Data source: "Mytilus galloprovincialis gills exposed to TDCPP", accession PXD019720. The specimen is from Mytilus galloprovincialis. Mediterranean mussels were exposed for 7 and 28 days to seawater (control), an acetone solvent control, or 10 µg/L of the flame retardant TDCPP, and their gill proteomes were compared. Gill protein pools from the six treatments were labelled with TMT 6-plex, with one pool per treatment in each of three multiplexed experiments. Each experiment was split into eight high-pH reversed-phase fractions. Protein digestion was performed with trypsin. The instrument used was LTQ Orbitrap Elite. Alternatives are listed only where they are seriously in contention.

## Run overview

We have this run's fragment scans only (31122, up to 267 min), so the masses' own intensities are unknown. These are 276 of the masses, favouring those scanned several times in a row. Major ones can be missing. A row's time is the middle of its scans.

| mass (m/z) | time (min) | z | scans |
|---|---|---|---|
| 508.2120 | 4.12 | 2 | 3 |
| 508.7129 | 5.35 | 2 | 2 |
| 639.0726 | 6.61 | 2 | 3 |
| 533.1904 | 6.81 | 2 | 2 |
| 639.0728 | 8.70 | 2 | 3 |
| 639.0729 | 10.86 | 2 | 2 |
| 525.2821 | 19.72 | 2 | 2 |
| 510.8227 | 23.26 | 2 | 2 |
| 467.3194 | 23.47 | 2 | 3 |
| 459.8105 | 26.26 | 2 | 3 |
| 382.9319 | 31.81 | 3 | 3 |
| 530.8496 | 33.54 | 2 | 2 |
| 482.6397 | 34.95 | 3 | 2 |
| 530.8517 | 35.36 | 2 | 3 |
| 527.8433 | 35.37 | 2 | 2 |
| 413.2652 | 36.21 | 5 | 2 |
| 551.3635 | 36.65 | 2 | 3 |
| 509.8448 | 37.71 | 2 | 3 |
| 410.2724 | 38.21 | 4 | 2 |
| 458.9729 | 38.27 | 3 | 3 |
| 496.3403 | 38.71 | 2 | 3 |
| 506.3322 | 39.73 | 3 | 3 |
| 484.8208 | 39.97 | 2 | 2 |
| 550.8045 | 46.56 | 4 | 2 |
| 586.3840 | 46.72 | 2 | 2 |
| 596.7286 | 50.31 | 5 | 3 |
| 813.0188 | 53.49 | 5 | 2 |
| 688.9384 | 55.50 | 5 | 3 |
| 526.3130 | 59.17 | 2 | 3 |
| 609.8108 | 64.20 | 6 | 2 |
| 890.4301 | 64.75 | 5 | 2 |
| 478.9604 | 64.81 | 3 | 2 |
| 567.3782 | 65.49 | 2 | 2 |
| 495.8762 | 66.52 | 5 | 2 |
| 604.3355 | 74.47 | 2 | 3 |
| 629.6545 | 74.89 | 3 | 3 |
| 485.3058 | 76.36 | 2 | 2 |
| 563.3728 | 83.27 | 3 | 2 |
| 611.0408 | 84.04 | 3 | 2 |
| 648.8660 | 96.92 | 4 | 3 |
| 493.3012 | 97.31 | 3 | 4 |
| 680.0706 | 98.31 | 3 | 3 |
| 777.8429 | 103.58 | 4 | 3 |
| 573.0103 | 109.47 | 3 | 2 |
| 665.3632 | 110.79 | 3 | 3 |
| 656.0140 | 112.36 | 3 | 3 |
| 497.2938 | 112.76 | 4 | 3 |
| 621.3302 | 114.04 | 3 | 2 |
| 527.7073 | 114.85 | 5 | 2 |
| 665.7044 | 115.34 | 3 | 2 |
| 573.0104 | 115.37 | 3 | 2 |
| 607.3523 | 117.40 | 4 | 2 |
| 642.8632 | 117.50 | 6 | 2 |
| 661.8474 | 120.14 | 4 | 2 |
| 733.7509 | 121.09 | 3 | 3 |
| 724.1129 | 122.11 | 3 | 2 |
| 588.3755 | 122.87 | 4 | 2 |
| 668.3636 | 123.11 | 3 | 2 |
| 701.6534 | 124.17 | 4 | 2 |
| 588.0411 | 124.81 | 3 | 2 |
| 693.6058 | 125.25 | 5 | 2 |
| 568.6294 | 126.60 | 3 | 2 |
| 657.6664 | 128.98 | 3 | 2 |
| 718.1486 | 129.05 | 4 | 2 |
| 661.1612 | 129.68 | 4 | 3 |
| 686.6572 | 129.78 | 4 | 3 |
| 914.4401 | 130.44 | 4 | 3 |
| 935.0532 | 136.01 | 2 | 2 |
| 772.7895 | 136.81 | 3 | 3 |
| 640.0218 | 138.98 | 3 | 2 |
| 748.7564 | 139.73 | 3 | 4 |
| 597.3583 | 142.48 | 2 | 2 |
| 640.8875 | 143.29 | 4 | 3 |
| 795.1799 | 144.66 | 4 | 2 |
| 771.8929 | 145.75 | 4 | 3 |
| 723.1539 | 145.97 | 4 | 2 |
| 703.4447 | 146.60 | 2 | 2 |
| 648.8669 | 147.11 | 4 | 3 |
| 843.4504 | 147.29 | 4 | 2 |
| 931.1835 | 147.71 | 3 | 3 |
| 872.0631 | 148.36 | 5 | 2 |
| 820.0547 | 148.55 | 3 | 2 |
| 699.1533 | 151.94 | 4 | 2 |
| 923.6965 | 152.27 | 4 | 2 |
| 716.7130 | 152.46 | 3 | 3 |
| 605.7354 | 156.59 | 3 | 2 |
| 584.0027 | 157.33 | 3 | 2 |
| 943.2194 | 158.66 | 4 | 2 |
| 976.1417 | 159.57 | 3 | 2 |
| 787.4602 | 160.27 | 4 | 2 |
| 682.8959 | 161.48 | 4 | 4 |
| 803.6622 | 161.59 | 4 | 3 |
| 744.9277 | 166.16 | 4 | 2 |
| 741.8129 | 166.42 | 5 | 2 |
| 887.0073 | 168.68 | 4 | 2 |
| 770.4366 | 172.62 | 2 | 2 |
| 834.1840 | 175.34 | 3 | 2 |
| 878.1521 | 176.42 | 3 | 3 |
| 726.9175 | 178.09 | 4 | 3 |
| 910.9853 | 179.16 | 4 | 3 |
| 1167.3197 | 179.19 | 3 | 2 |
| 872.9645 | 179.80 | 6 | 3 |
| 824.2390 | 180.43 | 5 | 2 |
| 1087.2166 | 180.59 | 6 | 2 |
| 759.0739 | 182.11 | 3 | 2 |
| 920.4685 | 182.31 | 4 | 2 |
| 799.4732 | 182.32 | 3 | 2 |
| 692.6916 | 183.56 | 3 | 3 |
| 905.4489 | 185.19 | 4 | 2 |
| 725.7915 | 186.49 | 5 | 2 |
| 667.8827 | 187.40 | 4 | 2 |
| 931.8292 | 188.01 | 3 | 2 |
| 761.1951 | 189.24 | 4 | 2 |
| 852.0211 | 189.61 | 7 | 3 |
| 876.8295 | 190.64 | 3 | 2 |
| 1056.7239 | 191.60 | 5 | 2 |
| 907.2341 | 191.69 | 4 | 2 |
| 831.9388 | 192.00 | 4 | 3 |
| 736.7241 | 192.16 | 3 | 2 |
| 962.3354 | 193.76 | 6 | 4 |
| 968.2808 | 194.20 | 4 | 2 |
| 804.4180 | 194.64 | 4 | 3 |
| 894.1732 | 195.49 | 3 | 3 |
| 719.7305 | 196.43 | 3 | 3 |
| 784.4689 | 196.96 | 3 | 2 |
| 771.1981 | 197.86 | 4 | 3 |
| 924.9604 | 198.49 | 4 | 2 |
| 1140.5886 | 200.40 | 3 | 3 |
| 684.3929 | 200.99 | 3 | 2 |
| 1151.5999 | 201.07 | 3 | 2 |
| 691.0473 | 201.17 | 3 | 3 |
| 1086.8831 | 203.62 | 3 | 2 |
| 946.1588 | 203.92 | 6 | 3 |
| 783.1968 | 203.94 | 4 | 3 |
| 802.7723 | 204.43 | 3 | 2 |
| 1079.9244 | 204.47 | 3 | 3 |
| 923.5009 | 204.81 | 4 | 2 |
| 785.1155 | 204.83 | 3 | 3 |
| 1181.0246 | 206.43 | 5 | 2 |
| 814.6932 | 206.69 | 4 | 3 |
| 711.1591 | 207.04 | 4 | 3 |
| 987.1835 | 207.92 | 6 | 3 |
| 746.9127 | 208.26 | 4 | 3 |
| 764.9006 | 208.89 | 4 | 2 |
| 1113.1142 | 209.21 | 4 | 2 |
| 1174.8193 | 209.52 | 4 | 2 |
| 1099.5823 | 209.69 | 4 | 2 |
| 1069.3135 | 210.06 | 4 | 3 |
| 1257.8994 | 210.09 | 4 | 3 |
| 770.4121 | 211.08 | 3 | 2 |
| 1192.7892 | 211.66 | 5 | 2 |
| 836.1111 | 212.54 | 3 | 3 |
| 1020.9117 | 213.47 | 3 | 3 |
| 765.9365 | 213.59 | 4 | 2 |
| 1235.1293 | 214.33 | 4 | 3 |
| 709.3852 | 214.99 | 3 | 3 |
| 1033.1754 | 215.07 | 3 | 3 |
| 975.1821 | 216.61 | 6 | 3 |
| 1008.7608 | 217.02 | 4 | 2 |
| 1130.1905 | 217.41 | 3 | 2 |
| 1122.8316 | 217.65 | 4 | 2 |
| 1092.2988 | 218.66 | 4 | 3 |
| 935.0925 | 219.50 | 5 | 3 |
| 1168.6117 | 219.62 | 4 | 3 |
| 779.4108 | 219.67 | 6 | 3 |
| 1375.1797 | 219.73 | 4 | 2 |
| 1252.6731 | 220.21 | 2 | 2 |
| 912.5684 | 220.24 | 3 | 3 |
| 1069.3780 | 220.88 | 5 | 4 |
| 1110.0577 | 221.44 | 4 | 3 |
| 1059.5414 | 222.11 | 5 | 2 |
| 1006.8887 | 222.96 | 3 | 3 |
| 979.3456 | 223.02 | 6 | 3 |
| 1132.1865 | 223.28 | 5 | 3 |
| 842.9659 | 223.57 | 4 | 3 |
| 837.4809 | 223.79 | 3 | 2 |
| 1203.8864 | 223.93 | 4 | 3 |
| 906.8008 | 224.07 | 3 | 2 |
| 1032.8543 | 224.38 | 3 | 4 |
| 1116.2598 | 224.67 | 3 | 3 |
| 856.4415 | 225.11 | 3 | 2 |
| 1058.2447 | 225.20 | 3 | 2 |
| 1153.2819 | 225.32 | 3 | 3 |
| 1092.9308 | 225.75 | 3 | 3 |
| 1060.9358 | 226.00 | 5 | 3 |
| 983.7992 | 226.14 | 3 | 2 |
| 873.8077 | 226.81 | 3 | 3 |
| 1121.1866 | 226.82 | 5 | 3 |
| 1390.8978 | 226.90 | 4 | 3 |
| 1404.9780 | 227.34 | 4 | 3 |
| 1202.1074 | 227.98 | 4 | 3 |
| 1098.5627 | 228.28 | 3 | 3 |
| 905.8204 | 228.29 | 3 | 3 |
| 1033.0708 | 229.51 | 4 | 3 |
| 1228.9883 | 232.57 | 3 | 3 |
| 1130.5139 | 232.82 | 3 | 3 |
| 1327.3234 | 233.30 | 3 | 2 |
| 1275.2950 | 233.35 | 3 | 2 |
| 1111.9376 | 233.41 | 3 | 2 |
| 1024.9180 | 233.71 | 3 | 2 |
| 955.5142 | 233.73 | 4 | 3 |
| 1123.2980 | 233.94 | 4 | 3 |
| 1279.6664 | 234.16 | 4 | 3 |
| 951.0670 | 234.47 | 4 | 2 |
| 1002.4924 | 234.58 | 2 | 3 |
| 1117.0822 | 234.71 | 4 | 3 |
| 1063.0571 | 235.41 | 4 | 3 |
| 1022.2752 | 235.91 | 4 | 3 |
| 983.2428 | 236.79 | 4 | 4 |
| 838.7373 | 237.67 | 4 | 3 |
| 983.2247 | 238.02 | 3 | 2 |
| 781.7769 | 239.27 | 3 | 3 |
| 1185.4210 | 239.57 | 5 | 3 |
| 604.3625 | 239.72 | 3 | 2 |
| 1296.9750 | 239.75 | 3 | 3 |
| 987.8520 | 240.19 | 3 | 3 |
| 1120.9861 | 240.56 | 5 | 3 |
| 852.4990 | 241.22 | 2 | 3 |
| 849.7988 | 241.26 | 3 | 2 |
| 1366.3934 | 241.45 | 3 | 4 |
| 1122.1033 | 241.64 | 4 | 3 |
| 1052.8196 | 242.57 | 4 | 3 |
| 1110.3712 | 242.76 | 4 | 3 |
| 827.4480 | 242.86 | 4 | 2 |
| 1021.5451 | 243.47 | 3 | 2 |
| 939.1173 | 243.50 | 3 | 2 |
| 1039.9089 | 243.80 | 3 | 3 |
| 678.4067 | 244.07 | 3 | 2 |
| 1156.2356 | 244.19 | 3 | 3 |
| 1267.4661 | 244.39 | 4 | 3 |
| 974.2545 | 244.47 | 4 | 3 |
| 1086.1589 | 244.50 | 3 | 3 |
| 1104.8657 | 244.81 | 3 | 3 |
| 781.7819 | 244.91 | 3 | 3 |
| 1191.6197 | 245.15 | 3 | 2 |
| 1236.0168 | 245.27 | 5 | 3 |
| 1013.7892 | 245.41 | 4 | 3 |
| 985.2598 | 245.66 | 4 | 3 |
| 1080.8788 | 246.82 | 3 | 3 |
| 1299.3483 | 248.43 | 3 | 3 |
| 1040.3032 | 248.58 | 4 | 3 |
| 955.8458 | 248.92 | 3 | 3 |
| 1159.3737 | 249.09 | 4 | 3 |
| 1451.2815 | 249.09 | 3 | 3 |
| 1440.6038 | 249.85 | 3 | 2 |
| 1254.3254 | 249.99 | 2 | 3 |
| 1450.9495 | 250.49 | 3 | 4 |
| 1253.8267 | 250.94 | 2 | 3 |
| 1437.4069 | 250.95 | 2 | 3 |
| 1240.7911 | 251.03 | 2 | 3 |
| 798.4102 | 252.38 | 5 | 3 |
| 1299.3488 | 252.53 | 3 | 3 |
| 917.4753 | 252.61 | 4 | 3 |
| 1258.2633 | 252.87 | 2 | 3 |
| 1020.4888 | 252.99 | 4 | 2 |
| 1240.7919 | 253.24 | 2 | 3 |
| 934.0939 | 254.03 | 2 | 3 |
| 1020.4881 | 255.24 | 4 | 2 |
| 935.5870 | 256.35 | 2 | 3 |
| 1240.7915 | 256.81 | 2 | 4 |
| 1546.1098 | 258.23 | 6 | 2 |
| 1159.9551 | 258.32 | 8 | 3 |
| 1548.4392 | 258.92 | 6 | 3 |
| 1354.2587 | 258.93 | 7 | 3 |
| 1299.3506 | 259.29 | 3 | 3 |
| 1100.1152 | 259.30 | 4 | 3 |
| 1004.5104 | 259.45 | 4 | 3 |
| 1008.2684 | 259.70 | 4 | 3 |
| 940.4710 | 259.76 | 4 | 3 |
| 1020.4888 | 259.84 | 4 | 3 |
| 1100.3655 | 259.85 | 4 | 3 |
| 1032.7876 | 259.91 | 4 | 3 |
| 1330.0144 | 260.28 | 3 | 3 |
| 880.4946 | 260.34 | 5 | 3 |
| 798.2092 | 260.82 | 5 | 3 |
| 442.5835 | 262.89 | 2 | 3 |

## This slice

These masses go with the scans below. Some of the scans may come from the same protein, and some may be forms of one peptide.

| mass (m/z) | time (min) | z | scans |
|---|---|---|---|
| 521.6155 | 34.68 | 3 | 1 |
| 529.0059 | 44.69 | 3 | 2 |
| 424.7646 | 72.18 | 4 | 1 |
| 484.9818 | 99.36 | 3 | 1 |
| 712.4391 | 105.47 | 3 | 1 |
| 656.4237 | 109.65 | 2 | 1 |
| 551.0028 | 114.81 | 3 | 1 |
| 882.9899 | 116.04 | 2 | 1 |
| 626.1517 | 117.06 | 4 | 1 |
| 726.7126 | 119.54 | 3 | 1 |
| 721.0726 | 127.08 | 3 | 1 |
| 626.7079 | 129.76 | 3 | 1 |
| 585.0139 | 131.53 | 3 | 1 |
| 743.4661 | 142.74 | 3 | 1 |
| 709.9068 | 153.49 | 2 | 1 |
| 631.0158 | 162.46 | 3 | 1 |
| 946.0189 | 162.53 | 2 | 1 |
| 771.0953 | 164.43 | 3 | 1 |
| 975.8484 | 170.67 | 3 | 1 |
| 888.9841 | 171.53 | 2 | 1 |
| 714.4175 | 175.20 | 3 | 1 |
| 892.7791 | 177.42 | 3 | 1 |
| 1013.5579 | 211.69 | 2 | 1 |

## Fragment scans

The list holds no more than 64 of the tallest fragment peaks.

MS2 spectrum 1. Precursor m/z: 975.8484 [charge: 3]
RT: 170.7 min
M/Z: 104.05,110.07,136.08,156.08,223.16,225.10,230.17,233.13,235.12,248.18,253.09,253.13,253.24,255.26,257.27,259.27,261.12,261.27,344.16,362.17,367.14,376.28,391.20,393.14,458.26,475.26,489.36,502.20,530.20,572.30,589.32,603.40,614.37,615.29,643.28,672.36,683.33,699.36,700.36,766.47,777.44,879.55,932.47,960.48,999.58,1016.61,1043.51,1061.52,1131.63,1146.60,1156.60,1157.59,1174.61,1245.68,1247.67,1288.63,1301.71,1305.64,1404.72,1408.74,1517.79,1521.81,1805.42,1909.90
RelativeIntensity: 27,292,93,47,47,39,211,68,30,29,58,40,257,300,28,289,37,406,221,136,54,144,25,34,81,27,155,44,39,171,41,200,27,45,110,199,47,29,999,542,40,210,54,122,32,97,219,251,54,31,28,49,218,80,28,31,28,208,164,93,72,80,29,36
Sequences that fit: {"[TMT6plex]-GGNNQPYTLMVLYNDHIYNLK[TMT6plex]": 0.99}
Protein: Lymphocyte cytosolic protein 2 (MGAL_10B042320, A0A8B6F2K2)
Identified fragments: imm M 104.05, imm H 110.07, imm Y 136.08, int. DH-CO 225.10, whole tag 230.17, int. PY-CO 233.13, int. DH 253.09, int. PY 261.12, int. PYT-H2O 344.16, int. PYT 362.17, int. NDH 367.14, y(1)+ 376.28, int. LYN 391.20, int. YND 393.14, b(3)+ 458.26, int. PYTL 475.26, y(2)+ 489.36, int. YNDH 530.20, b(4)+ 572.30, y(3)+ 603.40, a(5)+ 672.36, b(5)-NH3+ 683.33, b(5)+ 700.36, y(4)+ 766.47, y(5)+ 879.55, b(7)+ 960.48, y(6)-NH3+ 999.58, y(6)+ 1016.61, b(8)-H2O+ 1043.51, b(8)+ 1061.52, y(7)+ 1131.63, a(9)+ 1146.60, b(9)-H2O+ 1156.60, b(9)-NH3+ 1157.59, b(9)+ 1174.61, y(8)+ 1245.68, b(10)-NH3+ 1288.63, b(10)+ 1305.64, b(11)+ 1404.72, y(9)+ 1408.74, b(12)+ 1517.79, y(10)+ 1521.81

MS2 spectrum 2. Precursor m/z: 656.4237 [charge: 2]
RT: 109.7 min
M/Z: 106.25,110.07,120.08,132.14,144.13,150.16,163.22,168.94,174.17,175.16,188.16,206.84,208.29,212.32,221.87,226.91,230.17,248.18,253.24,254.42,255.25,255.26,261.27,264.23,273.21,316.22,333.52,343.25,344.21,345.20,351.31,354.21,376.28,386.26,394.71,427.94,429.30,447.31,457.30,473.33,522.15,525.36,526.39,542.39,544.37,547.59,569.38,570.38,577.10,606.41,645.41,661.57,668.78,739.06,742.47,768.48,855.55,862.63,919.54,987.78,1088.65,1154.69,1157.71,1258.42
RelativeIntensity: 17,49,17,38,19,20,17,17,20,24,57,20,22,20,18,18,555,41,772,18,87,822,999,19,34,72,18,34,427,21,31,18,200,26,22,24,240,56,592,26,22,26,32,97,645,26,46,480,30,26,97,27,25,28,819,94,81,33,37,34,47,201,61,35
Sequences that fit: {"[TMT6plex]-NLLPTPAK[TMT6plex]": 0.99}
Protein: Dynein heavy chain, axonemal (MGAL_10B002920, A0A8B6BVQ6)
Identified fragments: whole tag 230.17, a(1)+ 316.22, b(1)+ 344.21, y(1)+ 376.28, a(2)+ 429.30, y(2)+ 447.31, b(2)+ 457.30, a(3)+ 542.39, y(3)+ 544.37, b(3)+ 570.38, y(4)+ 645.41, y(5)+ 742.47, b(5)+ 768.48, y(6)+ 855.55, b(7)-NH3+ 919.54

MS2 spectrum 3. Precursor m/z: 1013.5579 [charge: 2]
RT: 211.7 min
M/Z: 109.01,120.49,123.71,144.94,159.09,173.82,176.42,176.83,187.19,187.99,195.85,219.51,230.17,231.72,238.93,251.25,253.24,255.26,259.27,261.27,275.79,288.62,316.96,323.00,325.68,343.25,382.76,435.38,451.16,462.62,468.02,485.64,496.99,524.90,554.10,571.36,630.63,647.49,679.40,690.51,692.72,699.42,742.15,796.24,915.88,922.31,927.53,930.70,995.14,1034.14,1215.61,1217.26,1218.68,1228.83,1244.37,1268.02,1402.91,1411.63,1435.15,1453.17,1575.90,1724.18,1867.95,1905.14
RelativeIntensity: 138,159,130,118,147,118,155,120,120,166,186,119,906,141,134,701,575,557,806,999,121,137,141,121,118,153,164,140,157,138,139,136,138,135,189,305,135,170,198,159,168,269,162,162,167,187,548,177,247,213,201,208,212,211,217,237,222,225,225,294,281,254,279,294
Sequences that fit: {"[TMT6plex]-LLDQLDWYATAMK[TMT6plex]": 0.90}
Protein: NADPH-dependent FMN reductase-like domain-containing protein (MGAL_10B064152, A0A8B6DJF1)
Identified fragments: imm W 159.09, whole tag 230.17, b(1)+ 343.25, b(3)+ 571.36, y(4)+ 679.40, b(4)+ 699.42, b(6)+ 927.53

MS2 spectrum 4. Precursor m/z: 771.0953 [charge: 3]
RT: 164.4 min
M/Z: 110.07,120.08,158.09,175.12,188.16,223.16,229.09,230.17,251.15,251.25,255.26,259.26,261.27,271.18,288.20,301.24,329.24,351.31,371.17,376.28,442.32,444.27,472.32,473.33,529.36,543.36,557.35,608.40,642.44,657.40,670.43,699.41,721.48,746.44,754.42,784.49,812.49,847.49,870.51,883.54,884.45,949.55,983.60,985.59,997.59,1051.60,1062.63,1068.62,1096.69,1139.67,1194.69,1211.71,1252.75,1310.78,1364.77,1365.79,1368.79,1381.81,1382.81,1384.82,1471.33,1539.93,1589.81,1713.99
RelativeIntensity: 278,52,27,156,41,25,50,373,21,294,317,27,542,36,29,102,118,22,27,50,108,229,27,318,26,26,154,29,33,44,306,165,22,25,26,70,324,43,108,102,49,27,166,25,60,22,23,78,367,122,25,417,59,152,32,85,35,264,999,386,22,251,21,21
Sequences that fit: {"[TMT6plex]-VLPC[Carbamidomethyl]LHLLC[Carbamidomethyl]ETC[Carbamidomethyl]IPK[TMT6plex]": 0.99}
Protein: Tripartite motif-containing protein 2/3 (MGAL_10B011758, A0A8B6E6E7)
Identified fragments: imm H 110.07, whole tag 230.17, a(1)+ 301.24, b(1)+ 329.24, y(1)+ 376.28, b(2)+ 442.32, y(2)+ 473.33, b(4)+ 699.41, y(4)+ 746.44, a(5)+ 784.49, b(5)+ 812.49, y(5)+ 847.49, b(6)+ 949.55, b(7)+ 1062.63

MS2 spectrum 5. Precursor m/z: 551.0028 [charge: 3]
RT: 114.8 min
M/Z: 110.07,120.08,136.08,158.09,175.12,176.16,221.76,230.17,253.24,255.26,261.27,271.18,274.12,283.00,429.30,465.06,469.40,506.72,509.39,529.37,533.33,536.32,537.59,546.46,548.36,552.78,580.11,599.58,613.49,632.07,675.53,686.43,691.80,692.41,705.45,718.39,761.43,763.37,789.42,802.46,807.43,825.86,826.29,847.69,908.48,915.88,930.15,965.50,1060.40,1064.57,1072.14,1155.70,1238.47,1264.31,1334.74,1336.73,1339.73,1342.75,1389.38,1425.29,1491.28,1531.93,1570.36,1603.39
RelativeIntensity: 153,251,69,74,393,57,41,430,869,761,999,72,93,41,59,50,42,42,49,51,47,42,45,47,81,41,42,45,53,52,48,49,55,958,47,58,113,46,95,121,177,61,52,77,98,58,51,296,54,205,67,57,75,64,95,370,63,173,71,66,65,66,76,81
Sequences that fit: {"[TMT6plex]-K[TMT6plex]VGTN[Deamidated]GSFLLR": 0.99}
Protein: Lymphocyte cytosolic protein 2 (MGAL_10B042320, A0A8B6F2K2)
Identified fragments: imm F 120.08, y(1)-NH3+ 158.09, y(1)+ 175.12, whole tag 230.17, y(2)-NH3+ 271.18, y(4)+ 548.36, y(6)+ 692.41, y(7)-H2O+ 789.42, y(7)+ 807.43, y(8)+ 908.48, y(9)+ 965.50, y(10)+ 1064.57

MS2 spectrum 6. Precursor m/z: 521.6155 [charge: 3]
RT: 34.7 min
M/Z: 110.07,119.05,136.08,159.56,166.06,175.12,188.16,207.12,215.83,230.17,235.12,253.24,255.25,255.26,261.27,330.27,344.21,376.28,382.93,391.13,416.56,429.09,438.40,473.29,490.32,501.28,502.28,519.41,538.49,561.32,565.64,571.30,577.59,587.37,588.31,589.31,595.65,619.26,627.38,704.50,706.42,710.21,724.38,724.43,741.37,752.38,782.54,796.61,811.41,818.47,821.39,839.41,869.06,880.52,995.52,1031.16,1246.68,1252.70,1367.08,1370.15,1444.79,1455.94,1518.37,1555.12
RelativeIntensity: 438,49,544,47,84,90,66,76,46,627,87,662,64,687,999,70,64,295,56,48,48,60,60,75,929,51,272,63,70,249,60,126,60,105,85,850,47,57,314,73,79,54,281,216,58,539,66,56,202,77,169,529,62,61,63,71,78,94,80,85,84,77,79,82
Sequences that fit: {"[TMT6plex]-NTGSYSPHNK[TMT6plex]": 0.99}
Protein: Enhancer of rudimentary homolog (MGAL_10B045026, A0A8B6H5I3)
Identified fragments: imm H 110.07, imm Y 136.08, int. PH-CO 207.12, whole tag 230.17, int. PH 235.12, b(1)+ 344.21, y(1)+ 376.28, y(2)-NH3+ 473.29, y(2)+ 490.32, b(3)+ 502.28, a(4)+ 561.32, b(4)-H2O+ 571.30, b(4)+ 589.31, y(3)+ 627.38, y(4)-H2O+ 706.42, a(5)+ 724.38, y(4)+ 724.43, b(5)+ 752.38, a(6)+ 811.41, b(6)-H2O+ 821.39, b(6)+ 839.41

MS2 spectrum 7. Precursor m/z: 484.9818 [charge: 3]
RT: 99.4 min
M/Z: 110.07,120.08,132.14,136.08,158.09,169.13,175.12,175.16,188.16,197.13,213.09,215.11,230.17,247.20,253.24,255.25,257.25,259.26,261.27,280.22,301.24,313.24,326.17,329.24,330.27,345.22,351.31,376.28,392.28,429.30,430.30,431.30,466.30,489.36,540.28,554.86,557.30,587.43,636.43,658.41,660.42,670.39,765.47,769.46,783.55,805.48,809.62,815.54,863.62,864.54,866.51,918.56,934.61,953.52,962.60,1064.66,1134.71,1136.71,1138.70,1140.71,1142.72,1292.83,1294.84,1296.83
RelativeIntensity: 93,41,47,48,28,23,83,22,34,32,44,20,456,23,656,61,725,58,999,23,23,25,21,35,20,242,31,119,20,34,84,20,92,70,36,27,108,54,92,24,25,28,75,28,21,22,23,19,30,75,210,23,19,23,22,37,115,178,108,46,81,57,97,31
Sequences that fit: {"[TMT6plex]-K[TMT6plex]PVIPDIGR": 0.90}
Protein: DUF4709 domain-containing protein (MGAL_10B081470, A0A8B6DS57)
Identified fragments: y(1)-NH3+ 158.09, y(1)+ 175.12, y(2)-NH3+ 215.11, whole tag 230.17, y(3)+ 345.22, b(3)++ 392.28, y(5)-NH3+ 540.28, b(6)++ 554.86, y(5)+ 557.30, b(1)+ 587.43, y(6)+ 670.39, y(7)+ 769.46, b(3)+ 783.55, y(8)+ 866.51

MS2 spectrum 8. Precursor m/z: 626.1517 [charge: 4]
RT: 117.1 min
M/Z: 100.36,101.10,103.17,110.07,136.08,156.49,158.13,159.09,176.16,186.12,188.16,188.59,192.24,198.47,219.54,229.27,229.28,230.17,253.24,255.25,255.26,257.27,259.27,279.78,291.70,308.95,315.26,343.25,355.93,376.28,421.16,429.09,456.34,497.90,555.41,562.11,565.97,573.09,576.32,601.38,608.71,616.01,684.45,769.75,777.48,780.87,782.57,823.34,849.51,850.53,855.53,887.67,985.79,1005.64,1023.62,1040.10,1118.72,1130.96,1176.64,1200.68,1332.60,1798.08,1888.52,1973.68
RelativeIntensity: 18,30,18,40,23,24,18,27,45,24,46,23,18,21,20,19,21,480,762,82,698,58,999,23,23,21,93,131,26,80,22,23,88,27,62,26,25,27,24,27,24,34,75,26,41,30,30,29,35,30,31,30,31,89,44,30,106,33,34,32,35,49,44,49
Sequences that fit: {"[TMT6plex]-ILVENK[TMT6plex]DILASNK[TMT6plex]K[TMT6plex]": 0.90}
Protein: Kinesin-like protein (MGAL_10B032452, A0A8B6EJE5)
Identified fragments: whole tag 230.17, a(1)+ 315.26, b(1)+ 343.25, y(1)+ 376.28, b(2)+ 456.34, b(3)+ 555.41, b(4)+ 684.45, y(5)+ 1005.64, y(6)+ 1118.72

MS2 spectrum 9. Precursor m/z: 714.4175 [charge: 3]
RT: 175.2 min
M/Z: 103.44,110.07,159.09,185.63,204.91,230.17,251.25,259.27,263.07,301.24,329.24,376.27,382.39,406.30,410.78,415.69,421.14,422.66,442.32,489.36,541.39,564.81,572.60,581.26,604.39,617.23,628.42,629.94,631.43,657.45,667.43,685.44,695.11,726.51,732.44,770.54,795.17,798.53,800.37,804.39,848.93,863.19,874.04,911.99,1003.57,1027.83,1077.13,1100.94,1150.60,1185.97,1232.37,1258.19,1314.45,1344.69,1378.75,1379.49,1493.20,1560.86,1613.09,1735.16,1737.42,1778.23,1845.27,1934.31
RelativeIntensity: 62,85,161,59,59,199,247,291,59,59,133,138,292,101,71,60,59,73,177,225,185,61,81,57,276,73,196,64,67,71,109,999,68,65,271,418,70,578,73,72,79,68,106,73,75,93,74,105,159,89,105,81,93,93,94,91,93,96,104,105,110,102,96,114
Sequences that fit: {"[TMT6plex]-VLVSGLPPSGSWQDLK[TMT6plex]": 0.99}
Protein: Splicing factor, arginine/serine-rich 1/9 (MGAL_10B015778, A0A8B6C5Q8)
Identified fragments: imm W 159.09, whole tag 230.17, a(1)+ 301.24, b(1)+ 329.24, y(1)+ 376.27, b(2)+ 442.32, y(2)+ 489.36, b(3)+ 541.39, y(3)+ 604.39, b(4)+ 628.42, a(5)+ 657.45, b(5)-H2O+ 667.43, b(5)+ 685.44, y(4)+ 732.44, a(6)+ 770.54, b(6)+ 798.53

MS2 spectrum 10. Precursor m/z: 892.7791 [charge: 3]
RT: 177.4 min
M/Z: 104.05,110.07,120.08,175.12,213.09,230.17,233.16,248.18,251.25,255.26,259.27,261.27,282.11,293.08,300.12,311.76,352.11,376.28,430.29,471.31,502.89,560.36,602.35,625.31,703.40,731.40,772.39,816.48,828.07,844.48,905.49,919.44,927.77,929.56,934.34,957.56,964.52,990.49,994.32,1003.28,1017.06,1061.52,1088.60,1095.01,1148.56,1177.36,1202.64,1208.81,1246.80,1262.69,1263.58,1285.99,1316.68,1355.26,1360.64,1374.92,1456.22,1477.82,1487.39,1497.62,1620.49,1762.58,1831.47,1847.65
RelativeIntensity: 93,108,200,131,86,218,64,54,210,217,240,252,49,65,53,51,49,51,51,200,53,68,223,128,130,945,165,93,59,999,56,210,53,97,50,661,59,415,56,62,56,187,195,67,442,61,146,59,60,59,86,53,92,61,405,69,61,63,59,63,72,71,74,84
Sequences that fit: {"[TMT6plex]-LQMELLMNNPDSAAFFNAQHR": 0.99}
Protein: Kinesin-like protein (MGAL_10B032452, A0A8B6EJE5)
Identified fragments: imm M 104.05, imm H 110.07, imm F 120.08, y(1)+ 175.12, int. PD 213.09, whole tag 230.17, int. PDS-H2O 282.11, int. PDS 300.12, b(2)+ 471.31, b(3)+ 602.35, y(5)+ 625.31, a(4)+ 703.40, b(4)+ 731.40, y(6)+ 772.39, a(5)+ 816.48, b(5)+ 844.48, y(7)+ 919.44, a(6)+ 929.56, b(6)+ 957.56, y(8)+ 990.49, y(9)+ 1061.52, b(7)+ 1088.60, y(19)-NH3++ 1095.01, y(10)+ 1148.56, b(8)+ 1202.64, y(11)+ 1263.58, b(9)+ 1316.68, y(12)+ 1360.64

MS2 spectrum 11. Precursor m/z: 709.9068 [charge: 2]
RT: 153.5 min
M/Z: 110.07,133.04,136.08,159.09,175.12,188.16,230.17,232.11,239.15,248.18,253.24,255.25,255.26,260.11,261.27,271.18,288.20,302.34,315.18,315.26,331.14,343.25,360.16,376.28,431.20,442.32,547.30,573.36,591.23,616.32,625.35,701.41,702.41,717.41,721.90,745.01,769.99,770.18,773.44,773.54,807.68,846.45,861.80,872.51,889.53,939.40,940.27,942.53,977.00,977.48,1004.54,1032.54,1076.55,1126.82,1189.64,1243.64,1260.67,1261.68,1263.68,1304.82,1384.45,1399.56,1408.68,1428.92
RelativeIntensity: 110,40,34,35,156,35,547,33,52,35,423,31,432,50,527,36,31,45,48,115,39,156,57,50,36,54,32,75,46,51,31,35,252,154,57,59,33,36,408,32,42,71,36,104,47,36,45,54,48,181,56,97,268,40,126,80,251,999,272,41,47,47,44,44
Sequences that fit: {"[TMT6plex]-LVMEAVC[Carbamidomethyl]VIR": 0.99}
Protein: Dynein heavy chain, axonemal (MGAL_10B002920, A0A8B6BVQ6)
Identified fragments: imm C(cam) 133.04, y(1)+ 175.12, whole tag 230.17, y(2)-NH3+ 271.18, y(2)+ 288.20, y(5)-NH3++ 315.18, a(1)+ 315.26, int. AVC[Carbamidomethyl] 331.14, b(1)+ 343.25, int. VME 360.16, int. VMEA 431.20, b(2)+ 442.32, y(4)+ 547.30, b(3)+ 573.36, b(4)+ 702.41, y(6)+ 717.41, b(5)+ 773.44, y(7)+ 846.45, b(6)+ 872.51, y(8)+ 977.48, a(7)+ 1004.54, b(7)+ 1032.54, y(9)+ 1076.55

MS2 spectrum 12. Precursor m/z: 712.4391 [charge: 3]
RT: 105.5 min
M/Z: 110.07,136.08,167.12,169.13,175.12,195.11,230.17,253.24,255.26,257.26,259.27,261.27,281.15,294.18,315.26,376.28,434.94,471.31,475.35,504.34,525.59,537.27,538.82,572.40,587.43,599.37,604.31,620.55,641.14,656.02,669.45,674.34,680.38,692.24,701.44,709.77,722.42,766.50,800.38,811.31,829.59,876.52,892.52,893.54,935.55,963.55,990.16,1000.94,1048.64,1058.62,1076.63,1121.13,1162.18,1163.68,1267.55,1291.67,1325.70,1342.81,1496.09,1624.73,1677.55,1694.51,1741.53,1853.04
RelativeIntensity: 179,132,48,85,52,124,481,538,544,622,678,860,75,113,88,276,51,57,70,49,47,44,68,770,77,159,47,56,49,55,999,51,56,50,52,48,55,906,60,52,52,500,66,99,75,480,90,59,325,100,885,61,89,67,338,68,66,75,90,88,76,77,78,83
Sequences that fit: {"[TMT6plex]-K[TMT6plex]SSDSLPPVPPPVK[TMT6plex]": 0.99}
Protein: Lymphocyte cytosolic protein 2 (MGAL_10B042320, A0A8B6F2K2)
Identified fragments: int. PP-CO 167.12, int. PP 195.11, whole tag 230.17, int. PPV 294.18, y(1)+ 376.28, y(2)+ 475.35, b(6)++ 538.82, y(3)+ 572.40, b(1)+ 587.43, y(4)+ 669.45, y(12)-H2O++ 722.42, y(5)+ 766.50, b(4)+ 876.52, a(5)+ 935.55, b(5)+ 963.55, a(6)+ 1048.64, b(6)-H2O+ 1058.62, b(6)+ 1076.63

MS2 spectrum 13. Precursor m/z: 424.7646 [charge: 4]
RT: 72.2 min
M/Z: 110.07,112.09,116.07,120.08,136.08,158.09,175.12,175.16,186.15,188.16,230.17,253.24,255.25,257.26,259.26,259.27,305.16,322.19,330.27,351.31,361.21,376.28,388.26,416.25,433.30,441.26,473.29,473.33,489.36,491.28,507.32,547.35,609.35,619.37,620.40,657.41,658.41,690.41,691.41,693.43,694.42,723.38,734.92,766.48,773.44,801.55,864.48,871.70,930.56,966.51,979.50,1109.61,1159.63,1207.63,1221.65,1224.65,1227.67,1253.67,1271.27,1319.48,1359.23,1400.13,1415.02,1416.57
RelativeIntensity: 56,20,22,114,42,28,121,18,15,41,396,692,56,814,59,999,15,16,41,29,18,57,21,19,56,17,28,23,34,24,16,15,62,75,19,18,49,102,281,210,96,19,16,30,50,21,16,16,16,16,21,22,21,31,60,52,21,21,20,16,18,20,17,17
Sequences that fit: {"[TMT6plex]-K[TMT6plex]LDDSK[TMT6plex]FR": 0.90}
Protein: Splicing factor, arginine/serine-rich 1/9 (MGAL_10B015778, A0A8B6C5Q8)
Identified fragments: imm R-NH3 112.09, imm F 120.08, y(1)-NH3+ 158.09, y(1)+ 175.12, whole tag 230.17, y(2)-NH3+ 305.16, y(2)+ 322.19, y(5)++ 441.26, y(4)+ 766.48, y(5)-NH3+ 864.48, b(4)+ 930.56, y(6)-NH3+ 979.50, y(7)+ 1109.61

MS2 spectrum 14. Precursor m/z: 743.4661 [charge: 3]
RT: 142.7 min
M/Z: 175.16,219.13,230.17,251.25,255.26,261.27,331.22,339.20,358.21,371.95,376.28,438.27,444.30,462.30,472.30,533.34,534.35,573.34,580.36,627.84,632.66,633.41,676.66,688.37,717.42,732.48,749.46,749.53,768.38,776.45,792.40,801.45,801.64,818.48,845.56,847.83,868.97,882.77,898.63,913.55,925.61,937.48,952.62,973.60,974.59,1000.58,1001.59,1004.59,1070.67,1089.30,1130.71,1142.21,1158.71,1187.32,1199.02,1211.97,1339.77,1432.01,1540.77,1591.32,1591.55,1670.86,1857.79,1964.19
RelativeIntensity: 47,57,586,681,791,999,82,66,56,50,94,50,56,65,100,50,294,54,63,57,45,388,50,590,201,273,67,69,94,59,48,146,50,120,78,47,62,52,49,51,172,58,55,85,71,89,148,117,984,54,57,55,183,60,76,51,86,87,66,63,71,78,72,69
Sequences that fit: {"[TMT6plex]-ELTDLK[TMT6plex]PQLVVASK[TMT6plex]": 0.99}
Protein: Dynein heavy chain, axonemal (MGAL_10B002920, A0A8B6BVQ6)
Identified fragments: whole tag 230.17, a(1)+ 331.22, int. PQL 339.20, y(1)+ 376.28, int. PQLV 438.27, a(2)+ 444.30, b(2)+ 472.30, y(3)+ 534.35, b(3)+ 573.34, y(4)+ 633.41, b(4)+ 688.37, y(5)+ 732.48, b(5)+ 801.45, y(6)+ 845.56, y(8)+ 1070.67, a(6)+ 1130.71, b(6)+ 1158.71

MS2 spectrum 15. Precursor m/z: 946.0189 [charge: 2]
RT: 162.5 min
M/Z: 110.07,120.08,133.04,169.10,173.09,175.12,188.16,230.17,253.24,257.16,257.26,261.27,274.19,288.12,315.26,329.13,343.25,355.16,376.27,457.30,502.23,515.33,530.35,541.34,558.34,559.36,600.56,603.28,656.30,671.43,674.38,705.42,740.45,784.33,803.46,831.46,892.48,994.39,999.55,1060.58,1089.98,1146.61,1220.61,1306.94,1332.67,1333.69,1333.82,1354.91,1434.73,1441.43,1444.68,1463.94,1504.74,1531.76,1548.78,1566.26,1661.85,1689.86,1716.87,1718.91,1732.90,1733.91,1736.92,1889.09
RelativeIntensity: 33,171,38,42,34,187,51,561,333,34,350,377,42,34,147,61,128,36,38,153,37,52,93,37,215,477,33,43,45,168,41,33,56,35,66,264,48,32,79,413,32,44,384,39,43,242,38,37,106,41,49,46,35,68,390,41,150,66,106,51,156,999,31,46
Sequences that fit: {"[TMT6plex]-INTIC[Carbamidomethyl]PAFADTALVR": 0.99}
Protein: 15-hydroxyprostaglandin dehydrogenase [NAD(+)] (MGAL_10B088488, A0A8B6E0Z9)
Identified fragments: imm F 120.08, imm C(cam) 133.04, int. PA 169.10, int. TA 173.09, y(1)+ 175.12, whole tag 230.17, y(2)-NH3+ 257.16, y(2)+ 274.19, int. ADT 288.12, a(1)+ 315.26, int. C[Carbamidomethyl]PA 329.13, b(1)+ 343.25, b(2)+ 457.30, int. PAFAD 502.23, a(3)+ 530.35, b(3)+ 558.34, y(5)+ 559.36, int. PAFADT 603.28, b(4)+ 671.43, y(6)+ 674.38, a(5)+ 803.46, b(5)+ 831.46, y(8)+ 892.48, b(7)+ 999.55, y(10)+ 1060.58, b(8)+ 1146.61, y(11)+ 1220.61, y(12)+ 1333.69, y(13)+ 1434.73, y(14)-NH3+ 1531.76, y(14)+ 1548.78

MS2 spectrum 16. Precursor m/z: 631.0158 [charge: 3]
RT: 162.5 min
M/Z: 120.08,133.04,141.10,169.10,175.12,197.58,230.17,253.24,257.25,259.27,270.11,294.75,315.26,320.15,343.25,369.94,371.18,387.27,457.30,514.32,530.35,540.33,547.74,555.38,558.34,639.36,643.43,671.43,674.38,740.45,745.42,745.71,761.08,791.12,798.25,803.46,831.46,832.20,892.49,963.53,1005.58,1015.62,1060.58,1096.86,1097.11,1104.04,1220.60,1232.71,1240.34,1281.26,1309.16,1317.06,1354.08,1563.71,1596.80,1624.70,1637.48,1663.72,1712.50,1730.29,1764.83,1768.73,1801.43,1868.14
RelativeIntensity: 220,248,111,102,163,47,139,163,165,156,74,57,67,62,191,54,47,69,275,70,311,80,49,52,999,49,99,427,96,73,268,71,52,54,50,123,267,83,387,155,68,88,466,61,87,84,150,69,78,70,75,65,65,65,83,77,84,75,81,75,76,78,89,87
Same neutral mass as scan 15, at another charge and at about the same time. The peaks in common include that scan's b(3)+, b(4)+, b(5)+, y(1)+, y(6)+, y(8)+, y(10)+ and y(11)+.
Sequences that fit: {"[TMT6plex]-INTIC[Carbamidomethyl]PAFADTALVR": 0.99}
Protein: 15-hydroxyprostaglandin dehydrogenase [NAD(+)] (MGAL_10B088488, A0A8B6E0Z9)
Identified fragments: imm F 120.08, imm C(cam) 133.04, int. PA-CO 141.10, int. PA 169.10, y(1)+ 175.12, whole tag 230.17, a(1)+ 315.26, b(1)+ 343.25, y(3)+ 387.27, b(2)+ 457.30, a(3)+ 530.35, b(3)-H2O+ 540.33, b(3)+ 558.34, a(4)+ 643.43, b(4)+ 671.43, y(6)+ 674.38, y(7)+ 745.42, a(5)+ 803.46, b(5)+ 831.46, y(8)+ 892.49, y(9)+ 963.53, y(10)+ 1060.58, y(11)+ 1220.60

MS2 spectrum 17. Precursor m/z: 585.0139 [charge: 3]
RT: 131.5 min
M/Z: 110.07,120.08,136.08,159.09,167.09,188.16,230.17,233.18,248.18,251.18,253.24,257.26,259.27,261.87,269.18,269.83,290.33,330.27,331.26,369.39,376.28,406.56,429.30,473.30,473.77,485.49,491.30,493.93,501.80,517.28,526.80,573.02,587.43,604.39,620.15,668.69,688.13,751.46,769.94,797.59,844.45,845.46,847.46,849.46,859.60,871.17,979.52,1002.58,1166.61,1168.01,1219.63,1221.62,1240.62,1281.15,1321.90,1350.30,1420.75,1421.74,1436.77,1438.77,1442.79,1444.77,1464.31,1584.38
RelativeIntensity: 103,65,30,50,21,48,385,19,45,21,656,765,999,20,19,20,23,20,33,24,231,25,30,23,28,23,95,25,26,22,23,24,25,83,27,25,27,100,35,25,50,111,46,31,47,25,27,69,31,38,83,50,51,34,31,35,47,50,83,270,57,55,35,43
Sequences that fit: {"[TMT6plex]-K[TMT6plex]WNDFLDK[TMT6plex]": 0.90}
Protein: Protein kinase C and casein kinase substrate in neurons protein (MGAL_10B024475, A0A8B6CA66)
Identified fragments: imm F 120.08, imm W 159.09, whole tag 230.17, y(1)+ 376.28, y(2)-H2O+ 473.30, y(2)+ 491.30, b(4)++ 501.80, b(1)+ 587.43, y(3)+ 604.39, y(4)+ 751.46, y(5)-NH3+ 849.46, b(4)+ 1002.58, y(7)+ 1166.61

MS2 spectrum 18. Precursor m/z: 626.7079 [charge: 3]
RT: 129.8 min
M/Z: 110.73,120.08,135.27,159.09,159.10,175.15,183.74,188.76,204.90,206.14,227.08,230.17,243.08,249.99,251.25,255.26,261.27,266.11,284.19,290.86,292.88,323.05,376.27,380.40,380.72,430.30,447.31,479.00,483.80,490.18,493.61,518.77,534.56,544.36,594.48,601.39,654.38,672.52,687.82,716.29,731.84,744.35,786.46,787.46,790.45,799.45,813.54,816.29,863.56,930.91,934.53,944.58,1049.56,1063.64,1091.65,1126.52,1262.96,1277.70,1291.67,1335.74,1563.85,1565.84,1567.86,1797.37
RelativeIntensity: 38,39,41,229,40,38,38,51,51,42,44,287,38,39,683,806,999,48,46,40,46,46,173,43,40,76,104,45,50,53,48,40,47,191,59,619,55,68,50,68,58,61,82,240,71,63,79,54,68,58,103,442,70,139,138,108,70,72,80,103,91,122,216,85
Sequences that fit: {"[TMT6plex]-K[TMT6plex]IEDFWGPAK[TMT6plex]": 0.99}
Protein: Dynein heavy chain, axonemal (MGAL_10B002920, A0A8B6BVQ6)
Identified fragments: imm F 120.08, imm W 159.09, whole tag 230.17, y(1)+ 376.27, y(2)+ 447.31, y(3)+ 544.36, y(4)+ 601.39, a(2)+ 672.52, y(5)+ 787.46, y(6)+ 934.53, b(4)+ 944.58, y(7)+ 1049.56, b(5)+ 1091.65, y(9)+ 1291.67

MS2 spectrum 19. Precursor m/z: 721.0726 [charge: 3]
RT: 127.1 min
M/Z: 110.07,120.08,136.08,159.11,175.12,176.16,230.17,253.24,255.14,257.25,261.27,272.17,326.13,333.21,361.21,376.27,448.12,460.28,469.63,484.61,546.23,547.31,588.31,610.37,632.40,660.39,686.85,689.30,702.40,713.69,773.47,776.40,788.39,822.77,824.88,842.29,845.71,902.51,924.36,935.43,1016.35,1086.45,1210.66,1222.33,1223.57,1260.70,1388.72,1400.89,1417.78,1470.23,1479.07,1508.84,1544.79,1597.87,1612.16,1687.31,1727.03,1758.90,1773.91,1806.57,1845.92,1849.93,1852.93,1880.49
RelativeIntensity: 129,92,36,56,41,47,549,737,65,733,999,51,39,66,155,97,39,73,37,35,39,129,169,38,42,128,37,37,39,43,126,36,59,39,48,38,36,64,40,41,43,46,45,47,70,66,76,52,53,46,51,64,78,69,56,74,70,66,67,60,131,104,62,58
Sequences that fit: {"[TMT6plex]-MVSLIENK[TMT6plex]AESTQPR": 0.99}
Protein: 14-3-3 protein epsilon (MGAL_10B073787, A0A8B6CCD5)
Identified fragments: y(1)+ 175.12, whole tag 230.17, y(2)-NH3+ 255.14, y(2)+ 272.17, a(1)+ 333.21, b(1)+ 361.21, b(2)+ 460.28, b(3)+ 547.31, y(5)+ 588.31, a(4)+ 632.40, b(4)+ 660.39, b(5)+ 773.47, y(7)+ 788.39, b(6)+ 902.51, y(10)+ 1388.72, y(12)-NH3+ 1597.87

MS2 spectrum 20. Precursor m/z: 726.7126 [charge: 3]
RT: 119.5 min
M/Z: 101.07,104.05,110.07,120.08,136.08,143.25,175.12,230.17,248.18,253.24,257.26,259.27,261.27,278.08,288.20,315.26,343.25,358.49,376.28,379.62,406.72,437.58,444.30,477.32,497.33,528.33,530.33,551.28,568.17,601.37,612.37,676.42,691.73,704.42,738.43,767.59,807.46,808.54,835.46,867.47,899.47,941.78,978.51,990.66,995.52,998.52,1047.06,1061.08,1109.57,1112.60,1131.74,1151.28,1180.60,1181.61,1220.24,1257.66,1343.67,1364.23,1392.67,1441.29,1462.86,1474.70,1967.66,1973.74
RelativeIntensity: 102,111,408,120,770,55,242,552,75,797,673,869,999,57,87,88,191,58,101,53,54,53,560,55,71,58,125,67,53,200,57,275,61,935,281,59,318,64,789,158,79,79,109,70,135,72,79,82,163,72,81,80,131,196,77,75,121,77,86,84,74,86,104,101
Sequences that fit: {"[TMT6plex]-ITPYMYANQEHAEIIR": 0.99}
Protein: Cohesin complex subunit SA-1/2 (MGAL_10B055876, A0A8B6F8G9)
Identified fragments: imm Q 101.07, imm M 104.05, imm H 110.07, imm Y 136.08, y(1)+ 175.12, whole tag 230.17, y(2)+ 288.20, a(1)+ 315.26, b(1)+ 343.25, b(2)+ 444.30, y(4)+ 530.33, y(5)+ 601.37, a(4)+ 676.42, b(4)+ 704.42, y(6)+ 738.43, a(5)+ 807.46, b(5)+ 835.46, y(7)+ 867.47, y(8)-NH3+ 978.51, y(8)+ 995.52, b(6)+ 998.52, y(9)+ 1109.57, y(10)+ 1180.60, y(11)+ 1343.67, y(12)+ 1474.70

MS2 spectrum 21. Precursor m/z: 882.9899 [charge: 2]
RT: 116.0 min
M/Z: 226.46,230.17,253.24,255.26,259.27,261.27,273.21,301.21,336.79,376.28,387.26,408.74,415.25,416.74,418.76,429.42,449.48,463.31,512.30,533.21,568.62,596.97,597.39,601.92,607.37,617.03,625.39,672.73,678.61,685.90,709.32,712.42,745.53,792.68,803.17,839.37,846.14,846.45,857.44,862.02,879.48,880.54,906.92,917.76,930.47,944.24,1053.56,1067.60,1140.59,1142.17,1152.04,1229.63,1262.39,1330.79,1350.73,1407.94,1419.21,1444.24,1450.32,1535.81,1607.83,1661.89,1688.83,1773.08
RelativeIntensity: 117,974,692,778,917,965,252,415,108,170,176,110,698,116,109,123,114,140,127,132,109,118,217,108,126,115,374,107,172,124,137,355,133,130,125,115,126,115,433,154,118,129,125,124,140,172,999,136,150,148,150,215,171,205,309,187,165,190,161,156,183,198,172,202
Sequences that fit: {"[TMT6plex]-ANPLSPVYC[Carbamidomethyl]ASK[TMT6plex]": 0.99}
Protein: 15-hydroxyprostaglandin dehydrogenase [NAD(+)] (MGAL_10B088488, A0A8B6E0Z9)
Identified fragments: whole tag 230.17, a(1)+ 273.21, b(1)+ 301.21, y(1)+ 376.28, a(2)+ 387.26, b(2)+ 415.25, y(2)+ 463.31, b(3)+ 512.30, a(4)+ 597.39, b(4)+ 625.39, b(5)+ 712.42, y(5)+ 857.44, y(7)+ 1053.56, y(8)+ 1140.59, y(10)+ 1350.73

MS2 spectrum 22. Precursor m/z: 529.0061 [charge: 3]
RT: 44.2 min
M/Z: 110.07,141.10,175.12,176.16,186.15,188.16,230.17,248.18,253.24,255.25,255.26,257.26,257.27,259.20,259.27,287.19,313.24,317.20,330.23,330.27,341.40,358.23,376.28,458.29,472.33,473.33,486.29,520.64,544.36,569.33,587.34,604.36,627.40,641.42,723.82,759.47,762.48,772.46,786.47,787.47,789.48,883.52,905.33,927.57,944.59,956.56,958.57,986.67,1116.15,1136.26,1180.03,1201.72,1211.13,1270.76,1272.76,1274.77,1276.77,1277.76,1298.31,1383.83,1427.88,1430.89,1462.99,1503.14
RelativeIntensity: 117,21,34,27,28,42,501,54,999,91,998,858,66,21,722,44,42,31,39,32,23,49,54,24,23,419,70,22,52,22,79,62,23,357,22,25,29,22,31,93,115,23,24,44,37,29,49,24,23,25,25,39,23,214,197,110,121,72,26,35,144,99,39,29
Sequences that fit: {"[TMT6plex]-GAQTK[TMT6plex]PAPK[TMT6plex]": 0.99}
Protein: PDZ domain-containing protein (MGAL_10B078394, A0A8B6H060)
Identified fragments: whole tag 230.17, a(1)+ 259.20, b(1)+ 287.19, a(2)+ 330.23, b(2)+ 358.23, y(1)+ 376.28, a(3)+ 458.29, y(2)+ 473.33, b(3)+ 486.29, y(3)+ 544.36, b(4)-H2O+ 569.33, b(4)+ 587.34, y(4)+ 641.42, b(5)-NH3+ 927.57, b(5)+ 944.59

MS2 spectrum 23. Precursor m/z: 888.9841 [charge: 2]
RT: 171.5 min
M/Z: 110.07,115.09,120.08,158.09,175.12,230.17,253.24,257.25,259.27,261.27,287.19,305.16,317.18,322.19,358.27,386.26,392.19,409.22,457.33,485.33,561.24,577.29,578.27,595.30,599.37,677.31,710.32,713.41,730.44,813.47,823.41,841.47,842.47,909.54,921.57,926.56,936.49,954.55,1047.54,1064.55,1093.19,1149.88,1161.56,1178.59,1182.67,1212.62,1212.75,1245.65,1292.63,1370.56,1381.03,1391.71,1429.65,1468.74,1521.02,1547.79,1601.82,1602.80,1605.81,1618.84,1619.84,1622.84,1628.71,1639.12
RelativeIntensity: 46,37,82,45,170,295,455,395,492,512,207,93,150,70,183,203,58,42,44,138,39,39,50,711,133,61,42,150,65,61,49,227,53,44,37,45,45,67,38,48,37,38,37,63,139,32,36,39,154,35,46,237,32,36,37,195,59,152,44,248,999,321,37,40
Sequences that fit: {"[TMT6plex]-GVVNNQILDWSFR": 0.99}
Protein: Kinesin-like protein (MGAL_10B032452, A0A8B6EJE5)
Identified fragments: imm F 120.08, y(1)-NH3+ 158.09, y(1)+ 175.12, whole tag 230.17, b(1)+ 287.19, y(2)-NH3+ 305.16, y(2)+ 322.19, a(2)+ 358.27, b(2)+ 386.26, y(3)-NH3+ 392.19, y(3)+ 409.22, a(3)+ 457.33, b(3)+ 485.33, y(4)-H2O+ 577.29, y(4)-NH3+ 578.27, y(4)+ 595.30, b(4)+ 599.37, y(5)+ 710.32, b(5)+ 713.41, a(6)+ 813.47, y(6)+ 823.41, b(6)+ 841.47, a(7)+ 926.56, y(7)+ 936.49, b(7)+ 954.55, y(8)+ 1064.55, y(9)-NH3+ 1161.56, y(9)+ 1178.59, b(9)+ 1182.67, y(10)+ 1292.63, y(11)+ 1391.71

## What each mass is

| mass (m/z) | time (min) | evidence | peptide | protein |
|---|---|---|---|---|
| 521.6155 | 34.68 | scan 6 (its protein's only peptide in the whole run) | [TMT6plex]-NTGSYSPHNK[TMT6plex] | Enhancer of rudimentary homolog (A0A8B6H5I3) (rests on one peptide) |
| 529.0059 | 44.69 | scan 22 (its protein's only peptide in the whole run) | [TMT6plex]-GAQTK[TMT6plex]PAPK[TMT6plex] | PDZ domain-containing protein (A0A8B6H060) (rests on one peptide) |
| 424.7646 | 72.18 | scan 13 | [TMT6plex]-K[TMT6plex]LDDSK[TMT6plex]FR | Splicing factor, arginine/serine-rich 1/9 (A0A8B6C5Q8) |
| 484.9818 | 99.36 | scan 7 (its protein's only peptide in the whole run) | [TMT6plex]-K[TMT6plex]PVIPDIGR | DUF4709 domain-containing protein (A0A8B6DS57) (rests on one peptide) |
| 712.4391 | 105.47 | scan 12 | [TMT6plex]-K[TMT6plex]SSDSLPPVPPPVK[TMT6plex] | Lymphocyte cytosolic protein 2 (A0A8B6F2K2) |
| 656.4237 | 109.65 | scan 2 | [TMT6plex]-NLLPTPAK[TMT6plex] | Dynein heavy chain, axonemal (A0A8B6BVQ6) |
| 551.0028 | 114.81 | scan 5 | [TMT6plex]-K[TMT6plex]VGTN[Deamidated]GSFLLR | Lymphocyte cytosolic protein 2 (A0A8B6F2K2) |
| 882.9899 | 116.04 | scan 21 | [TMT6plex]-ANPLSPVYC[Carbamidomethyl]ASK[TMT6plex] | 15-hydroxyprostaglandin dehydrogenase [NAD(+)] (A0A8B6E0Z9) |
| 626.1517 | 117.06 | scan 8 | [TMT6plex]-ILVENK[TMT6plex]DILASNK[TMT6plex]K[TMT6plex] | Kinesin-like protein (A0A8B6EJE5) |
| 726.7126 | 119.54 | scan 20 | [TMT6plex]-ITPYMYANQEHAEIIR | Cohesin complex subunit SA-1/2 (A0A8B6F8G9) |
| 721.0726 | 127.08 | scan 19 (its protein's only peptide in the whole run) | [TMT6plex]-MVSLIENK[TMT6plex]AESTQPR | 14-3-3 protein epsilon (A0A8B6CCD5) (rests on one peptide) |
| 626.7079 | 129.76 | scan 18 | [TMT6plex]-K[TMT6plex]IEDFWGPAK[TMT6plex] | Dynein heavy chain, axonemal (A0A8B6BVQ6) |
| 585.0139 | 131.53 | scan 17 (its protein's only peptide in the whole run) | [TMT6plex]-K[TMT6plex]WNDFLDK[TMT6plex] | Protein kinase C and casein kinase substrate in neurons protein (A0A8B6CA66) (rests on one peptide) |
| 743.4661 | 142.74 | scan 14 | [TMT6plex]-ELTDLK[TMT6plex]PQLVVASK[TMT6plex] | Dynein heavy chain, axonemal (A0A8B6BVQ6) |
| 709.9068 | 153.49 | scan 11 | [TMT6plex]-LVMEAVC[Carbamidomethyl]VIR | Dynein heavy chain, axonemal (A0A8B6BVQ6) |
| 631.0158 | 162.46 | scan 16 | [TMT6plex]-INTIC[Carbamidomethyl]PAFADTALVR | 15-hydroxyprostaglandin dehydrogenase [NAD(+)] (A0A8B6E0Z9) |
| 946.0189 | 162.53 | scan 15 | [TMT6plex]-INTIC[Carbamidomethyl]PAFADTALVR | 15-hydroxyprostaglandin dehydrogenase [NAD(+)] (A0A8B6E0Z9) |
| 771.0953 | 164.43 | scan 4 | [TMT6plex]-VLPC[Carbamidomethyl]LHLLC[Carbamidomethyl]ETC[Carbamidomethyl]IPK[TMT6plex] | Tripartite motif-containing protein 2/3 (A0A8B6E6E7) |
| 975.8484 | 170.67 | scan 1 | [TMT6plex]-GGNNQPYTLMVLYNDHIYNLK[TMT6plex] | Lymphocyte cytosolic protein 2 (A0A8B6F2K2) |
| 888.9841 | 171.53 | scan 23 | [TMT6plex]-GVVNNQILDWSFR | Kinesin-like protein (A0A8B6EJE5) |
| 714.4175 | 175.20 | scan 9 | [TMT6plex]-VLVSGLPPSGSWQDLK[TMT6plex] | Splicing factor, arginine/serine-rich 1/9 (A0A8B6C5Q8) |
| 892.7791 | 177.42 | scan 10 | [TMT6plex]-LQMELLMNNPDSAAFFNAQHR | Kinesin-like protein (A0A8B6EJE5) |
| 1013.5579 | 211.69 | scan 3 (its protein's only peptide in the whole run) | [TMT6plex]-LLDQLDWYATAMK[TMT6plex] | NADPH-dependent FMN reductase-like domain-containing protein (A0A8B6DJF1) (rests on one peptide) |

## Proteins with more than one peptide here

- Scans 1, 5 and 12: 3 peptides of Lymphocyte cytosolic protein 2 (MGAL_10B042320, A0A8B6F2K2). These scans cover residues 400-413, 494-504 and 509-529 of its 585 residues.
- Scans 2, 11, 14 and 18: 4 peptides of Dynein heavy chain, axonemal (MGAL_10B002920, A0A8B6BVQ6). These scans cover residues 2156-2163, 2598-2611, 2697-2706 and 2722-2731 of its 3340 residues.
- Scans 8, 10 and 23: 3 peptides of Kinesin-like protein (MGAL_10B032452, A0A8B6EJE5). These scans cover residues 62-74, 629-642 and 788-808 of its 849 residues.
- Scans 9 and 13: 2 peptides of Splicing factor, arginine/serine-rich 1/9 (MGAL_10B015778, A0A8B6C5Q8). These scans cover residues 183-198 and 234-241 of its 292 residues.
- Scans 15, 16 and 21: 2 peptides of 15-hydroxyprostaglandin dehydrogenase [NAD(+)] (MGAL_10B088488, A0A8B6E0Z9). These scans cover residues 146-157 and 180-194 of its 262 residues.